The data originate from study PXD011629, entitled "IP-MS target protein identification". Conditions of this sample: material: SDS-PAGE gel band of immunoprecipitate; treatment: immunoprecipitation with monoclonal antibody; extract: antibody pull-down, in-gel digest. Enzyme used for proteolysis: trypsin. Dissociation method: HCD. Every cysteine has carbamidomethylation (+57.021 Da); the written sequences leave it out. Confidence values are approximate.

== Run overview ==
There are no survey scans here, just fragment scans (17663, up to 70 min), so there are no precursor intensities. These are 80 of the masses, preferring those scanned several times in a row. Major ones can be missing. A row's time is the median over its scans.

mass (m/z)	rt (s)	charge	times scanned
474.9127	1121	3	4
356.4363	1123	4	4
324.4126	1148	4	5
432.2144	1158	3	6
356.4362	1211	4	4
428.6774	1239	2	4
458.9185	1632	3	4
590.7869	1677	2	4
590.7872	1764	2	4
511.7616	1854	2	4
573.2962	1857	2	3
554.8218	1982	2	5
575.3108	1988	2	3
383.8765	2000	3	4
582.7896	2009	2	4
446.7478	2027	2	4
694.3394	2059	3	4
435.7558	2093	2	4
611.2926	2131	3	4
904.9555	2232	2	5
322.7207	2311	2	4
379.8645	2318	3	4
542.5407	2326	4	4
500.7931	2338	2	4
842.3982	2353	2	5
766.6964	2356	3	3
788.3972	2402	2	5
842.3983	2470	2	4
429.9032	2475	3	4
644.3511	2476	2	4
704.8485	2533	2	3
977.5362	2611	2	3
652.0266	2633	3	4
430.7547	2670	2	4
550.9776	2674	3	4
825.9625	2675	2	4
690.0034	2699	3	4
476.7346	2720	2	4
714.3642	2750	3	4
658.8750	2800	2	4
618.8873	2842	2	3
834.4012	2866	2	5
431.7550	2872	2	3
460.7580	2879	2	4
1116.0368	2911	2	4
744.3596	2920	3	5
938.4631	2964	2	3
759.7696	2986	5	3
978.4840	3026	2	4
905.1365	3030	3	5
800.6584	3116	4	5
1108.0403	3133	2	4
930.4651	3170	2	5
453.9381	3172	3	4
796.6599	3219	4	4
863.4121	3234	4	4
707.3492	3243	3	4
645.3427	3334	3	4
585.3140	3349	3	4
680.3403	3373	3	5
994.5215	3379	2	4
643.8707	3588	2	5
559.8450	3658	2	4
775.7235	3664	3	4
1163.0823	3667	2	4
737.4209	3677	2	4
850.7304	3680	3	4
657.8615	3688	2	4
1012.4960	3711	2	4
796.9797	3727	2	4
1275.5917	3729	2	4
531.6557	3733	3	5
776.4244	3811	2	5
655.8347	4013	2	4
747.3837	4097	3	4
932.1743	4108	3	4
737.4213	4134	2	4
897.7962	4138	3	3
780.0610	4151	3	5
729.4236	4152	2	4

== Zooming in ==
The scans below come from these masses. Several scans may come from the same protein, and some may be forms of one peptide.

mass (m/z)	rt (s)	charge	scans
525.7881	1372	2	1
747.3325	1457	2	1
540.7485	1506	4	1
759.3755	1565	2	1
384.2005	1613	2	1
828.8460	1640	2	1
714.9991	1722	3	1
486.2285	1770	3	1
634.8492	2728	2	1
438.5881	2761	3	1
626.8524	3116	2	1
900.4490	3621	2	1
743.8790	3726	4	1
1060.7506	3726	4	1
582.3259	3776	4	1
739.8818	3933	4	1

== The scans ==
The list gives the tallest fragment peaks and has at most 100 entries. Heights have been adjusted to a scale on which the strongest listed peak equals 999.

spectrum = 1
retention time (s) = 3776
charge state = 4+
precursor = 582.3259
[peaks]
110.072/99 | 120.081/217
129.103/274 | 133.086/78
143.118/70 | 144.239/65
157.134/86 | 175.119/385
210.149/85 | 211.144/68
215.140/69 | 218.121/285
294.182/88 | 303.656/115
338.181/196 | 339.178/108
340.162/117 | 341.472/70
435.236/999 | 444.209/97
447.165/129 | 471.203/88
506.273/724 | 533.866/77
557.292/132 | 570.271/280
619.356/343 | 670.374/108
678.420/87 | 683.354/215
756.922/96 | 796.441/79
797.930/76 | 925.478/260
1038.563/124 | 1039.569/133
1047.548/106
Peak labels: 110.072 = immonium H; 175.119 = y1; 218.121 = y3^2; 338.181 = y2; 340.162 = b3; 435.236 = y3; 444.209 = KEEG internal; 471.203 = b4; 506.273 = y4; 570.271 = b5; 619.356 = y5; 683.354 = b6; 756.922 = y13-H2O^2; 796.441 = b7; 797.930 = b14^2; 925.478 = b8; 1038.563 = b9; 1039.569 = b9+i; 1047.548 = y9
Peptide: TTHMVLLEIIKEEGLLAPYR
Match probability: 0.99
Close rivals: none close
Protein: Peroxisomal membrane protein PMP34 (SLC25A17, O43808, Homo sapiens)

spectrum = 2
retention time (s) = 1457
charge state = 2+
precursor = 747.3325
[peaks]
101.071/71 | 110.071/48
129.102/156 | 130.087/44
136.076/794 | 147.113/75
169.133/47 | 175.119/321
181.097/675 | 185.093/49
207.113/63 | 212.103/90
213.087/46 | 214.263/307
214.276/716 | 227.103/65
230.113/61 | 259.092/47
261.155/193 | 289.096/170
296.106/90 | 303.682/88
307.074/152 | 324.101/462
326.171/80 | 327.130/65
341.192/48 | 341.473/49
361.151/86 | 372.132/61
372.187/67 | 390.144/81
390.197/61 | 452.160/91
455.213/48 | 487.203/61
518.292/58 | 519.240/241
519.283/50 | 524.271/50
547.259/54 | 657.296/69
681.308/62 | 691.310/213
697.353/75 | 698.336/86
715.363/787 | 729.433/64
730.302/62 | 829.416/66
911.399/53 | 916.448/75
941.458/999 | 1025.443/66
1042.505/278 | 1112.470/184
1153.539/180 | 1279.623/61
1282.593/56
Peak labels: 101.071 = immonium Q; 129.102 = y1-H2O; 130.087 = y1-NH3; 136.076 = immonium Y; 147.113 = y1; 212.103 = QT-H2O internal; 227.103 = PE internal; 230.113 = QT internal; 259.092 = EE internal; 261.155 = y2; 289.096 = CQ internal; 296.106 = a2; 324.101 = b2; 326.171 = EPV internal; 372.132 = CQT-H2O internal; 372.187 = y3-H2O; 390.144 = CQT internal; 390.197 = y3; 452.160 = b3; 455.213 = EPVE internal; 519.240 = y4; 681.308 = PEPVEE internal; 697.353 = y6-H2O; 698.336 = y6-NH3; 715.363 = y6; 941.458 = y8; 1042.505 = y9; 1153.539 = y10-NH3
Peptide: YCQTPEPVEENK
Match probability: 0.99
Close rivals: none close
Protein: BRCA1-associated protein (BRAP, Q7Z569, Homo sapiens)

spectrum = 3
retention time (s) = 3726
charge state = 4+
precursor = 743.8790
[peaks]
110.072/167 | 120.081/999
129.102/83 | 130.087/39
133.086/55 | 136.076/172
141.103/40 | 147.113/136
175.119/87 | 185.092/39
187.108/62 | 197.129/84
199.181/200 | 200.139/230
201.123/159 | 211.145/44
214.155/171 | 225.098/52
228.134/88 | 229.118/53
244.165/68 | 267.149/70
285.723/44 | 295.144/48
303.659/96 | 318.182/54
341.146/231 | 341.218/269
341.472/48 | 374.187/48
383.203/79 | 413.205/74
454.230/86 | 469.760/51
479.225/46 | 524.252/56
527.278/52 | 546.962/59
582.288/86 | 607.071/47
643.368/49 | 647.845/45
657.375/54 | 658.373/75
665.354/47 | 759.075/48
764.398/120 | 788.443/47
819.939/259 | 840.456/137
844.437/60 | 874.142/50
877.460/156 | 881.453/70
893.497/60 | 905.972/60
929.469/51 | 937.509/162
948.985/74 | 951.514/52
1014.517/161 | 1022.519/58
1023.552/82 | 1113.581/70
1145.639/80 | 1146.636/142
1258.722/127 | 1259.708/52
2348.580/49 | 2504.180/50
Peak labels: 110.072 = immonium H; 120.081 = immonium F; 129.102 = y1-H2O; 130.087 = y1-NH3; 136.076 = immonium Y; 147.113 = y1; 185.092 = PS internal; 187.108 = SV internal; 201.123 = IS internal; 211.145 = LP internal; 214.155 = a2; 229.118 = VE internal; 267.149 = FF-CO internal; 295.144 = FF internal; 341.146 = PDQ internal; 413.205 = PSVE internal; 454.230 = b4; 546.962 = y14^3; 582.288 = b5; 764.398 = b7-H2O; 819.939 = y14^2; 877.460 = y7; 929.469 = b8; 948.985 = y17^2; 1014.517 = y8; 1022.519 = y18^2; 1113.581 = y9
Peptide: QLPDQISFFSGNPSVEIVHGIM[+15.9949]HLYK
Match probability: 0.90
Close rivals: none close
Protein: BRCA1-associated protein (BRAP, Q7Z569, Homo sapiens)

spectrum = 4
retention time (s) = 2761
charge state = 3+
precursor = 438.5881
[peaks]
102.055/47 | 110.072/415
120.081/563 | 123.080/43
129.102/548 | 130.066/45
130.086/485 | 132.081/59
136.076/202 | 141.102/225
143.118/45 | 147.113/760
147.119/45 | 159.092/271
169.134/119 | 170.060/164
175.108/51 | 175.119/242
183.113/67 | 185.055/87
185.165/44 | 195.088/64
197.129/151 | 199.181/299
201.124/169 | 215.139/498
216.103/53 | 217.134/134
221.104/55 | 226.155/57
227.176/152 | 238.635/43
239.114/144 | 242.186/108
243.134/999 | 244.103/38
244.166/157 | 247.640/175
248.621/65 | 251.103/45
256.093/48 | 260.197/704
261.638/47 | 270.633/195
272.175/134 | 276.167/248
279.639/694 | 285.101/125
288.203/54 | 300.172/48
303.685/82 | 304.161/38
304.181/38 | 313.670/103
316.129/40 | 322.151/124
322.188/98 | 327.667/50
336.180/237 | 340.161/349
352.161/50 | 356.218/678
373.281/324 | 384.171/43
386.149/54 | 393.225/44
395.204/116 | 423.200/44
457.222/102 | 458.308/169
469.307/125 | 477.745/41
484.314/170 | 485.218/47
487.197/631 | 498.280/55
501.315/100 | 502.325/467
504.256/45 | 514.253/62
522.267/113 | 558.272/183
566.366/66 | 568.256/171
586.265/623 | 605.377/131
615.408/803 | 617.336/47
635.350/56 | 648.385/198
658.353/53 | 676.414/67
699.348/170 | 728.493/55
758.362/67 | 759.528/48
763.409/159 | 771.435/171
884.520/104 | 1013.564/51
Peak labels: 102.055 = immonium E; 110.072 = immonium H; 129.102 = y1-H2O; 130.086 = y1-NH3; 147.113 = y1; 175.108 = a2; 242.186 = y2-H2O; 244.103 = b4^2; 260.197 = y2; 322.151 = b3-H2O; 340.161 = b3; 356.218 = LLE internal; 373.281 = y3; 384.171 = HM[+15.9949]V internal; 386.149 = THM[+15.9949] internal; 423.200 = b4-CH4SO; 484.314 = y4-H2O; 485.218 = THM[+15.9949]V internal; 487.197 = b4; 502.325 = y4; 522.267 = b5-CH4SO; 558.272 = a5; 568.256 = b5-H2O; 586.265 = b5; 615.408 = y5; 635.350 = b6-CH4SO; 699.348 = b6; 728.493 = y6
Peptide: TTHM[+15.9949]VLLEIIK
Match probability: 0.99
Close rivals: none close
Protein: Peroxisomal membrane protein PMP34 (SLC25A17, O43808, Homo sapiens)

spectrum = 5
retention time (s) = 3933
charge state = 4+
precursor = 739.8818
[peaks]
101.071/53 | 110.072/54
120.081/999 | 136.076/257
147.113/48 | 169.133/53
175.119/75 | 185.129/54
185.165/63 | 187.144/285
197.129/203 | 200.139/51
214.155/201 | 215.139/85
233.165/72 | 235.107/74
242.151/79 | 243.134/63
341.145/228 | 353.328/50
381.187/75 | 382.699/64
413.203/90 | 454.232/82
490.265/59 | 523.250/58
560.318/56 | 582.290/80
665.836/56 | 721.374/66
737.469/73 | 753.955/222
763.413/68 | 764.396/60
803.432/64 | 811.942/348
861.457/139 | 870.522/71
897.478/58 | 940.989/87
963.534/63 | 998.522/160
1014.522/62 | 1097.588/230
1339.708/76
Relative to scan 3, this peptide measures about 15.99 Da lighter. Shared peaks include that scan's b4, b5 and y1. Shifted by that mass, divided by the ion's charge: that scan's y7 to 861.457, y8 to 998.522, y9 to 1097.588, y14^2 to 811.942, y17^2 to 940.989.
Peak labels: 101.071 = a1; 110.072 = immonium H; 120.081 = immonium F; 136.076 = immonium Y; 147.113 = y1; 214.155 = a2; 215.139 = EI-CO internal; 235.107 = SF internal; 242.151 = b2; 243.134 = EI internal; 341.145 = PDQ internal; 413.203 = PSVE internal; 454.232 = b4; 560.318 = y4; 582.290 = b5; 763.413 = y13^2; 764.396 = b7-H2O; 803.432 = y14-NH3^2; 811.942 = y14^2; 861.457 = y7; 897.478 = y16^2; 940.989 = y17^2; 998.522 = y8; 1014.522 = y18^2; 1097.588 = y9; 1339.708 = y11
Peptide: QLPDQISFFSGNPSVEIVHGIMHLYK
Match probability: 0.99
Close rivals: none close
Protein: BRCA1-associated protein (BRAP, Q7Z569, Homo sapiens)

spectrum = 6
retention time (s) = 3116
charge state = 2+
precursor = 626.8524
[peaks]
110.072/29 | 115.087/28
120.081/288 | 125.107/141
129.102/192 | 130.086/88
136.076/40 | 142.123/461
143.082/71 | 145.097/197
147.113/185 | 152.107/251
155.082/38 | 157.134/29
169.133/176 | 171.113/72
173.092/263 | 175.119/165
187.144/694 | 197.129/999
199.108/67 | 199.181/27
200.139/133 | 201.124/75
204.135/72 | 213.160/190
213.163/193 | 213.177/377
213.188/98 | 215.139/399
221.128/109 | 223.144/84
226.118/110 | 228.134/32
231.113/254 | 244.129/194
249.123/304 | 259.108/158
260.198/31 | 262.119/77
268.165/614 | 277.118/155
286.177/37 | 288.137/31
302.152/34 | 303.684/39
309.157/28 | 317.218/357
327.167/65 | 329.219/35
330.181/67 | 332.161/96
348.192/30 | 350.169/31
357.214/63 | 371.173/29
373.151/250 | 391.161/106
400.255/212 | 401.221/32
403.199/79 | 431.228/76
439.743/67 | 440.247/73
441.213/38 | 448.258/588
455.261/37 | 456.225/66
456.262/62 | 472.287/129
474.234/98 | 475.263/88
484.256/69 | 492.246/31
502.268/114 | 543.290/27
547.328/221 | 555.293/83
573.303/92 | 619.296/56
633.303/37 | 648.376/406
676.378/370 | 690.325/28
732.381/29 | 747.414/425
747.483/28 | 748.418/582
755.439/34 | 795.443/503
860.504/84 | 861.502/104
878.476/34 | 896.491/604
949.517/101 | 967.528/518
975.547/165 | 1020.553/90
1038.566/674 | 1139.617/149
Peak labels: 115.087 = AA-CO internal; 120.081 = immonium F; 129.102 = y1-H2O; 130.086 = y1-NH3; 143.082 = AA internal; 145.097 = TA-CO internal; 147.113 = y1; 155.082 = TA-H2O internal; 171.113 = GL internal; 173.092 = TA internal; 187.144 = a2; 197.129 = b2-H2O; 201.124 = TV internal; 215.139 = b2; 221.128 = TF-CO internal; 226.118 = TAA-H2O internal; 231.113 = TF-H2O internal; 244.129 = TAA internal; 249.123 = TF internal; 260.198 = y2; 268.165 = b3-H2O; 286.177 = b3; 288.137 = VMG internal; 302.152 = MGL internal; 317.218 = y3; 329.219 = a4; 330.181 = FTV-H2O internal; 332.161 = TFT-H2O internal; 348.192 = FTV internal; 350.169 = TFT internal; 357.214 = b4; 401.221 = VMGL internal; 431.228 = y4-NH3; 439.743 = y8-H2O^2; 440.247 = b5-H2O; 448.258 = y4; 475.263 = y9-H2O^2; 547.328 = y5; 648.376 = y6; 795.443 = y7; 878.476 = y8-H2O; 896.491 = y8; 949.517 = y9-H2O; 967.528 = y9; 1020.553 = y10-H2O; 1038.566 = y10; 1139.617 = y11
Peptide: LTAATFTVMGLK
Match probability: 0.99
Close rivals: none close
Protein: Peroxisomal membrane protein PMP34 (SLC25A17, O43808, Homo sapiens)

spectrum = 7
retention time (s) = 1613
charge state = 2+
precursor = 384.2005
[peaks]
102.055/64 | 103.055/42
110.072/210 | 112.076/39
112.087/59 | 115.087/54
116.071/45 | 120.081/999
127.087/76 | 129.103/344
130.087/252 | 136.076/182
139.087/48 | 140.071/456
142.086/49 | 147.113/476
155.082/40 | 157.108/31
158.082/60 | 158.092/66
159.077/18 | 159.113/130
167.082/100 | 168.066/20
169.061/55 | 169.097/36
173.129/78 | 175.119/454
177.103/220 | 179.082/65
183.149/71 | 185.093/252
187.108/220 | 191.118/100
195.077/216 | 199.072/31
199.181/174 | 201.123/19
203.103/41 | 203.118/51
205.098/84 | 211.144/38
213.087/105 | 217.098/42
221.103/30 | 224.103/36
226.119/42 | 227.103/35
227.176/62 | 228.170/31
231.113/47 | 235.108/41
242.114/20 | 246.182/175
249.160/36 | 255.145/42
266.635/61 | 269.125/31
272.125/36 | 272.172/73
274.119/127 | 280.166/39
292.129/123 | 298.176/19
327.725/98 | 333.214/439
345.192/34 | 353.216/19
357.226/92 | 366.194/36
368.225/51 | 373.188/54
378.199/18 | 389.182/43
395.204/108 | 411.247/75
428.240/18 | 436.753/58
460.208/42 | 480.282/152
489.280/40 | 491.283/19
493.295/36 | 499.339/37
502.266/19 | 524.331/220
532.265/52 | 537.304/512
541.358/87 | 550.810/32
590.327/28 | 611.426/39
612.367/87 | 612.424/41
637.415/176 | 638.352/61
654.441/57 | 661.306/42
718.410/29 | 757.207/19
Peak labels: 102.055 = a1; 120.081 = immonium F; 129.103 = y1-H2O; 130.087 = y1-NH3; 147.113 = y1; 203.103 = a2; 213.087 = b2-H2O; 228.170 = y2-H2O; 246.182 = y2; 274.119 = GFS-H2O internal; 292.129 = GFS internal; 333.214 = y3; 480.282 = y4; 537.304 = y5; 638.352 = y6
Peptide: ETGFSVK
Match probability: 0.99
Close rivals: none close
Protein: Tyrosine-protein phosphatase non-receptor type 2 (PTPN2, P17706, Homo sapiens)

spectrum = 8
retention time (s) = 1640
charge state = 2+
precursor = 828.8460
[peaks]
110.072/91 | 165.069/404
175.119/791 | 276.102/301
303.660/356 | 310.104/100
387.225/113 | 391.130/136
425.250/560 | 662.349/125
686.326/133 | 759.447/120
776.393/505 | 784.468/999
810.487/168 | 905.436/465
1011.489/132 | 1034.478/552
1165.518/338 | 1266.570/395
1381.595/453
Peak labels: 175.119 = y1; 276.102 = b2; 391.130 = b3; 662.349 = y6; 776.393 = y7; 905.436 = y8; 1034.478 = y9; 1165.518 = y10; 1266.570 = y11; 1381.595 = y12
Peptide: M[+15.9949]QDTMEENSESALR
Match probability: 0.99
Close rivals: none close
Protein: Tyrosine-protein phosphatase non-receptor type 2 (PTPN2, P17706, Homo sapiens)

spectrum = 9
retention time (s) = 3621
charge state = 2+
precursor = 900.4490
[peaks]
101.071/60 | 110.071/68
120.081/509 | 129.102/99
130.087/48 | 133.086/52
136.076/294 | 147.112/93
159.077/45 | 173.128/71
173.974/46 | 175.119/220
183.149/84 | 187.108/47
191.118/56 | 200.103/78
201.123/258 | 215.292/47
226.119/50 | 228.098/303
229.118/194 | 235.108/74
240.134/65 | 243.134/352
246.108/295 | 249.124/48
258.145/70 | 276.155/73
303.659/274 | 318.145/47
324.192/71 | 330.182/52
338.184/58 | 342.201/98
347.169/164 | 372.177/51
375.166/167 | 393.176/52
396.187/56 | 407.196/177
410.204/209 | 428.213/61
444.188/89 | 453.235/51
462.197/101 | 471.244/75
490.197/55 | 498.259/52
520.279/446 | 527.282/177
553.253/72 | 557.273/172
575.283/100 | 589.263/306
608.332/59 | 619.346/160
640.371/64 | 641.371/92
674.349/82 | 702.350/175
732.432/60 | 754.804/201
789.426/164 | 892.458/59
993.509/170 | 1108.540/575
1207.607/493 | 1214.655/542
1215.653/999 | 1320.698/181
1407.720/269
Peak labels: 120.081 = immonium F; 129.102 = y1-H2O; 130.087 = y1-NH3; 147.112 = y1; 228.098 = b3-H2O; 246.108 = b3; 258.145 = y2-H2O; 276.155 = y2; 375.166 = b4-H2O; 393.176 = b4; 407.196 = y3; 462.197 = b5-H2O; 490.197 = DTCL internal; 520.279 = y4; 575.283 = b6-H2O; 619.346 = y5; 674.349 = b7-H2O; 732.432 = y6; 892.458 = y7; 993.509 = y8; 1108.540 = y9; 1207.607 = y10; 1320.698 = y11; 1407.720 = y12
Peptide: SGTFSLVDTCLVLMEK
Match probability: 0.99
Close rivals: none close
Protein: Tyrosine-protein phosphatase non-receptor type 2 (PTPN2, P17706, Homo sapiens)
Further peaks fit a co-eluting peptide: EVIELPLTNPELFQR, 2+, precursor 899.49. Ions: 175.119 = y1; 229.118 = b2; 342.201 = b3; 471.244 = b4; 789.426 = y6; 1214.655 = y10

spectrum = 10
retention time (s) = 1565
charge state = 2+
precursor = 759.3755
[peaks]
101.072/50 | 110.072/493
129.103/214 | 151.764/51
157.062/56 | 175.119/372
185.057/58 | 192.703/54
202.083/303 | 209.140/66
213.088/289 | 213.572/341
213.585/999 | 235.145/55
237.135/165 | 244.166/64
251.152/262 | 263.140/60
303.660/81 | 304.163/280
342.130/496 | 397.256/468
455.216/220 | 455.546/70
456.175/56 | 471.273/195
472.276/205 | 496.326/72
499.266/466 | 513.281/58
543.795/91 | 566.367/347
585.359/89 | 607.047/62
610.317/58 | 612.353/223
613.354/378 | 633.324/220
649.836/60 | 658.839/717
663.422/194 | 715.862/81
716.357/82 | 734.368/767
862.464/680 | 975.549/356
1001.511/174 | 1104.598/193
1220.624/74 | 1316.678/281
Peak labels: 175.119 = y1; 185.057 = b2-NH3; 202.083 = b2; 304.163 = y2; 342.130 = PDE internal; 455.216 = PDEL internal; 456.175 = NPDE internal; 472.276 = ELKT internal; 543.795 = y9-H2O^2; 610.317 = y10^2; 633.324 = y5; 649.836 = y11-H2O^2; 658.839 = y11^2; 715.862 = y12^2; 716.357 = y6-H2O; 734.368 = y6; 862.464 = y7; 975.549 = y8; 1104.598 = y9; 1316.678 = y11
Peptide: SNPDELKTTVEER
Match probability: 0.99
Close rivals: none close
Protein: BRCA1-associated protein (BRAP, Q7Z569, Homo sapiens)

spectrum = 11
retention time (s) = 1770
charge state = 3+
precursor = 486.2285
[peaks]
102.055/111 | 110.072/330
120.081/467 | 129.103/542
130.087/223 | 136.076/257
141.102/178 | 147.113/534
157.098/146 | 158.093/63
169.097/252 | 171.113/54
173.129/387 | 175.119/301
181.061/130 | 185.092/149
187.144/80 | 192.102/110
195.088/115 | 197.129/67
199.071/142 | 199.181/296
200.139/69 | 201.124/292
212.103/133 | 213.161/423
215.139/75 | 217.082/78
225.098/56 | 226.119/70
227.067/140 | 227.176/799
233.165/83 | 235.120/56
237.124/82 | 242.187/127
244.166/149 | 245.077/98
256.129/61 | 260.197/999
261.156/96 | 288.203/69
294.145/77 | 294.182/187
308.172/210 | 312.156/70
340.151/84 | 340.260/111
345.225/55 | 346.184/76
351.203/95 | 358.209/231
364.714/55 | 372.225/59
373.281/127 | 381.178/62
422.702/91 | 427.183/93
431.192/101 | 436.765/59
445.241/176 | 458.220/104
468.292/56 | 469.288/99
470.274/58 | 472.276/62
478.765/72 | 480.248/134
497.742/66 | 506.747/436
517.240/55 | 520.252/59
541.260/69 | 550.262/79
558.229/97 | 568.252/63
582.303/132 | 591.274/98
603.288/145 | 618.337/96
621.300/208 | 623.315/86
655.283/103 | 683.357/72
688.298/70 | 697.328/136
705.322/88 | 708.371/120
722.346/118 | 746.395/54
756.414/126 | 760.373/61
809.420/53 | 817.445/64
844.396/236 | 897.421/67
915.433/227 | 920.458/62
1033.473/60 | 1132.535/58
Peak labels: 102.055 = a1; 110.072 = immonium H; 120.081 = immonium F; 129.103 = y1-H2O; 130.087 = y1-NH3; 147.113 = y1; 217.082 = a2; 227.067 = b2-H2O; 245.077 = b2; 256.129 = SPA internal; 261.156 = y2; 340.151 = b3-H2O; 358.209 = y3; 422.702 = y7^2; 427.183 = b4-H2O; 431.192 = PAFD internal; 445.241 = y4; 458.220 = y8^2; 497.742 = y9-H2O^2; 506.747 = y9^2; 541.260 = y10-H2O^2; 550.262 = y10^2; 568.252 = PAFDH internal; 582.303 = y5; 655.283 = PAFDHS internal; 697.328 = y6; 844.396 = y7; 897.421 = y8-H2O; 915.433 = y8
Peptide: EDLSPAFDHSPNK
Match probability: 0.99
Close rivals: none close
Protein: Tyrosine-protein phosphatase non-receptor type 2 (PTPN2, P17706, Homo sapiens)

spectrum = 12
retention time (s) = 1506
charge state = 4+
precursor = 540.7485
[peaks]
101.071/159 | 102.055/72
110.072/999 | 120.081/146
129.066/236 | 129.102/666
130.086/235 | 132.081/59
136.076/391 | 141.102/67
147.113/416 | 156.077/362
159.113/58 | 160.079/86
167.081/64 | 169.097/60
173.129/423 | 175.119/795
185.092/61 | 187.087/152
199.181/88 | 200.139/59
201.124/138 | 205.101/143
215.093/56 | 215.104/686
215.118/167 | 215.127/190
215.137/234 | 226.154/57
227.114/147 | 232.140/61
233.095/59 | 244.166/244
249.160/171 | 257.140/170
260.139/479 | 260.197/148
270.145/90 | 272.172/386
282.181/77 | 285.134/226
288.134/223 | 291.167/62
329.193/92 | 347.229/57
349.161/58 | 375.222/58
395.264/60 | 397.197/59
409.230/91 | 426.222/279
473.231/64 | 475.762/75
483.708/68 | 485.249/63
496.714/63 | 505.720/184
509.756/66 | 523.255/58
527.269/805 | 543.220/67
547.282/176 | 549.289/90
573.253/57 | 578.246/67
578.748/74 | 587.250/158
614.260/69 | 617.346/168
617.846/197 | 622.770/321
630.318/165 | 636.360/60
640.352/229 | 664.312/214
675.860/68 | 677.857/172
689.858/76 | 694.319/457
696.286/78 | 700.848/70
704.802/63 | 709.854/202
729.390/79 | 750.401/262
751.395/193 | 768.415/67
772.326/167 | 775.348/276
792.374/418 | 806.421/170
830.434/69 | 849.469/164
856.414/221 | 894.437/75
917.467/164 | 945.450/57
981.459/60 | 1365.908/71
Peak labels: 101.071 = immonium Q; 102.055 = immonium E; 110.072 = immonium H; 120.081 = immonium F; 136.076 = immonium Y; 175.119 = y1; 205.101 = y3-NH3^2; 257.140 = a2; 285.134 = b2; 426.222 = y3; 496.714 = b8-H2O^2; 505.720 = b8^2; 527.269 = y4; 543.220 = b4; 578.246 = b9-H2O^2; 578.748 = b9-H2O^2+i; 587.250 = b9^2; 614.260 = b10-NH3^2; 622.770 = b10^2; 640.352 = y5; 696.286 = b11^2; 750.401 = y6-H2O; 768.415 = y6; 772.326 = b6
Peptide: HFEETQHTYAM[+15.9949]QLTNHR at M+1
Match probability: 0.99
Close rivals: none close
Protein: BRCA1-associated protein (BRAP, Q7Z569, Homo sapiens)

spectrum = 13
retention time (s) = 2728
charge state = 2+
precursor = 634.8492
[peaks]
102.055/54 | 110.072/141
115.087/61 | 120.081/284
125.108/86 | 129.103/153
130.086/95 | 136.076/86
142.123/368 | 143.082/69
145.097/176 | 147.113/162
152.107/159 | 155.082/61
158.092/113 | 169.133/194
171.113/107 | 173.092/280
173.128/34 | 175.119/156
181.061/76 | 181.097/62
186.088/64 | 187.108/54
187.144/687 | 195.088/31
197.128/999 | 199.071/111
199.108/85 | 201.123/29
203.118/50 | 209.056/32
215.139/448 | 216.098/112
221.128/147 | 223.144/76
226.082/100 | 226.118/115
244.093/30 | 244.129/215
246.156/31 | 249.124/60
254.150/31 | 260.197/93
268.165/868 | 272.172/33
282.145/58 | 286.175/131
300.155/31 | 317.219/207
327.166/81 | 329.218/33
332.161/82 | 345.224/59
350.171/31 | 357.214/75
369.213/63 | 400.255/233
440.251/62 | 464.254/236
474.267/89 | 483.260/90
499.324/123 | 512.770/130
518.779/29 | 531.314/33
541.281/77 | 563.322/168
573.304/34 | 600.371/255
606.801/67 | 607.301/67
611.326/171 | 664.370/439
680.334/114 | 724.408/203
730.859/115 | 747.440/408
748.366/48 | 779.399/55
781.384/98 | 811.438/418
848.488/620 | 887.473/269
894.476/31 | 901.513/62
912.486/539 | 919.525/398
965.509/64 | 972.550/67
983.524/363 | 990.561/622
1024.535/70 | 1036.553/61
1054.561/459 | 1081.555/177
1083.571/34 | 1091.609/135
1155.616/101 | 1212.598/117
Compared with scan 6, the neutral mass is about 15.99 Da heavier. Recurring here: scan 6's b2, b3, b4, y1, y2 and y3. Shifted by that mass: that scan's y4 to 464.254, y5 to 563.322, y6 to 664.370, y7 to 811.438, y8 to 912.486.
Peak labels: 115.087 = AA-CO internal; 120.081 = immonium F; 129.103 = y1-H2O; 130.086 = y1-NH3; 143.082 = AA internal; 145.097 = TA-CO internal; 147.113 = y1; 155.082 = TA-H2O internal; 171.113 = GL internal; 173.092 = TA internal; 173.128 = TV-CO internal; 187.144 = a2; 197.128 = b2-H2O; 201.123 = TV internal; 215.139 = b2; 221.128 = TF-CO internal; 226.118 = TAA-H2O internal; 244.129 = TAA internal; 249.124 = TF internal; 260.197 = y2; 268.165 = b3-H2O; 286.175 = b3; 317.219 = y3; 329.218 = a4; 332.161 = TFT-H2O internal; 350.171 = TFT internal; 357.214 = b4; 400.255 = y4-CH4SO; 440.251 = b5-H2O; 464.254 = y4; 483.260 = y9-H2O^2; 499.324 = y5-CH4SO; 518.779 = y10-H2O^2; 563.322 = y5; 600.371 = y6-CH4SO; 664.370 = y6; 747.440 = y7-CH4SO; 811.438 = y7; 848.488 = y8-CH4SO; 894.476 = y8-H2O; 912.486 = y8; 919.525 = y9-CH4SO; 965.509 = y9-H2O; 983.524 = y9; 990.561 = y10-CH4SO; 1036.553 = y10-H2O; 1054.561 = y10; 1091.609 = y11-CH4SO; 1155.616 = y11
Peptide: LTAATFTVM[+15.9949]GLK
Match probability: 0.99
Close rivals: none close
Protein: Peroxisomal membrane protein PMP34 (SLC25A17, O43808, Homo sapiens)

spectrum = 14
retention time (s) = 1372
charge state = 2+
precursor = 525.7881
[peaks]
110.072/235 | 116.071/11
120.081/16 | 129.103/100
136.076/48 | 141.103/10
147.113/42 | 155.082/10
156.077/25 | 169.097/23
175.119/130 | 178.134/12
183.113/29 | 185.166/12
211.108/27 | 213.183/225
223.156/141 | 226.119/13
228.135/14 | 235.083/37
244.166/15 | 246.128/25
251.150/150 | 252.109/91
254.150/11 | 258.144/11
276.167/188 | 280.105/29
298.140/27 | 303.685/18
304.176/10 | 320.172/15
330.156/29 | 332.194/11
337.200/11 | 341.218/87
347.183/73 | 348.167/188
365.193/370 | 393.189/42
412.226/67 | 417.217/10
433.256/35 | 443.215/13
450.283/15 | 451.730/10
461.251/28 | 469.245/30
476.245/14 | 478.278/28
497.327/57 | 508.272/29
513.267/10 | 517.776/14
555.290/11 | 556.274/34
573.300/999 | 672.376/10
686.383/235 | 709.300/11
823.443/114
Peak labels: 110.072 = immonium H; 141.103 = PA-CO internal; 169.097 = PA internal; 175.119 = y1; 211.108 = b2-NH3; 223.156 = HL-CO internal; 228.135 = b2; 251.150 = HL internal; 252.109 = NH internal; 276.167 = y2; 298.140 = PAE internal; 337.200 = a3; 347.183 = b3-H2O; 348.167 = b3-NH3; 365.193 = b3; 412.226 = y7^2; 450.283 = a4; 461.251 = b4-NH3; 469.245 = y8^2; 476.245 = y4; 478.278 = b4; 555.290 = y5-H2O; 556.274 = y5-NH3; 573.300 = y5; 686.383 = y6; 823.443 = y7
Peptide: INHLPAETR
Match probability: 0.99
Close rivals: none close
Protein: BRCA1-associated protein (BRAP, Q7Z569, Homo sapiens)

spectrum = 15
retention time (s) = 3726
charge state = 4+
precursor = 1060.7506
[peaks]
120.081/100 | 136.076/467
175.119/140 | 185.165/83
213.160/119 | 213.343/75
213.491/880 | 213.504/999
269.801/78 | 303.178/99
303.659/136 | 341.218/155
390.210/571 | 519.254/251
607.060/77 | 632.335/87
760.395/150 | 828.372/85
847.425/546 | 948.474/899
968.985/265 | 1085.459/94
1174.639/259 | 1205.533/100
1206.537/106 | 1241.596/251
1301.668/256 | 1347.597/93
Peak labels: 136.076 = immonium Y; 175.119 = y1; 185.165 = a2; 213.160 = b2; 303.178 = y2; 341.218 = b3; 390.210 = y3; 519.254 = y4; 632.335 = y5; 760.395 = y6; 847.425 = y7; 948.474 = y8; 1174.639 = y10; 1205.533 = b20^2
Peptide: IVQYECEGDTCQEEKIDALQLEYSYLLTSQLESQR at M+1
Match probability: 0.90
Close rivals: none close
Protein: BRCA1-associated protein (BRAP, Q7Z569, Homo sapiens)

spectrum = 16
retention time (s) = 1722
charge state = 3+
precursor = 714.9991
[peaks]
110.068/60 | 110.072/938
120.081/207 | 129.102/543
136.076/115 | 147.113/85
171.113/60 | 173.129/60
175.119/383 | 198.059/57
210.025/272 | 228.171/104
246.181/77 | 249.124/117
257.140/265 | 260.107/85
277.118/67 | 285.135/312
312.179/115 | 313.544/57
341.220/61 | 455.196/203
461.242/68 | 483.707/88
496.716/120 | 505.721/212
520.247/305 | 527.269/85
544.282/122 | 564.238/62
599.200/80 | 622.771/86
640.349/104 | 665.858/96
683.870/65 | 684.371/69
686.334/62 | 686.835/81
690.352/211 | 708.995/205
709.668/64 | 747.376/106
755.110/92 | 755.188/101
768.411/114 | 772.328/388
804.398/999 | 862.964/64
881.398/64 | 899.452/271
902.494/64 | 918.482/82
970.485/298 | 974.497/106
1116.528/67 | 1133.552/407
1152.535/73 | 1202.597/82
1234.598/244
Peak labels: 110.072 = immonium H; 120.081 = immonium F; 136.076 = immonium Y; 175.119 = y1; 249.124 = FE-CO internal; 257.140 = a2; 260.107 = MQ internal; 277.118 = FE internal; 285.135 = b2; 312.179 = y2; 455.196 = b7^2; 496.716 = b8-H2O^2; 505.721 = b8^2; 527.269 = y4; 622.771 = b10^2; 640.349 = y5; 686.334 = y11^2; 686.835 = y11^2+i; 708.995 = precursor-H2O^3; 768.411 = y6; 772.328 = b6; 899.452 = y7; 970.485 = y8; 1116.528 = y9-NH3; 1133.552 = y9; 1234.598 = y10
Peptide: HFEETQHTYAMQLTNHR
Match probability: 0.99
Close rivals: none close
Protein: BRCA1-associated protein (BRAP, Q7Z569, Homo sapiens)

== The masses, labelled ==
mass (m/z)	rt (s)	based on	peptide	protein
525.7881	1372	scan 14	INHLPAETR	BRAP
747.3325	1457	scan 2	YCQTPEPVEENK	BRAP
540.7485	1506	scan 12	HFEETQHTYAM[+15.9949]QLTNHR at M+1	BRAP
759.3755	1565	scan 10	SNPDELKTTVEER	BRAP
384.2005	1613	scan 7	ETGFSVK	PTPN2
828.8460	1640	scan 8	M[+15.9949]QDTMEENSESALR	PTPN2
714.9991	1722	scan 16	HFEETQHTYAMQLTNHR	BRAP
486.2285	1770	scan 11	EDLSPAFDHSPNK	PTPN2
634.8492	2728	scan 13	LTAATFTVM[+15.9949]GLK	SLC25A17
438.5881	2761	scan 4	TTHM[+15.9949]VLLEIIK	SLC25A17
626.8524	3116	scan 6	LTAATFTVMGLK	SLC25A17
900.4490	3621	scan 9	SGTFSLVDTCLVLMEK	PTPN2
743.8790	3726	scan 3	QLPDQISFFSGNPSVEIVHGIM[+15.9949]HLYK	BRAP
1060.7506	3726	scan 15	IVQYECEGDTCQEEKIDALQLEYSYLLTSQLESQR at M+1	BRAP
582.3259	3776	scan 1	TTHMVLLEIIKEEGLLAPYR	SLC25A17
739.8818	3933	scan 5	QLPDQISFFSGNPSVEIVHGIMHLYK	BRAP

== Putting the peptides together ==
- Scans 1, 4, 6 and 13: 3 peptides of Peroxisomal membrane protein PMP34 (SLC25A17, O43808, Homo sapiens). These scans cover residues 47-66 and 291-302 of its 307 residues.
- Scans 2, 3, 5, 10, 12, 14, 15 and 16: 6 peptides of BRCA1-associated protein (BRAP, Q7Z569, Homo sapiens). These scans cover residues 79-91, 121-146, 305-316, 348-364, 386-420 and 546-554 of its 592 residues.
- Scans 7, 8, 9 and 11: 4 peptides of Tyrosine-protein phosphatase non-receptor type 2 (PTPN2, P17706, Homo sapiens). These scans cover residues 138-144, 223-238, 295-307 and 337-350 of its 415 residues.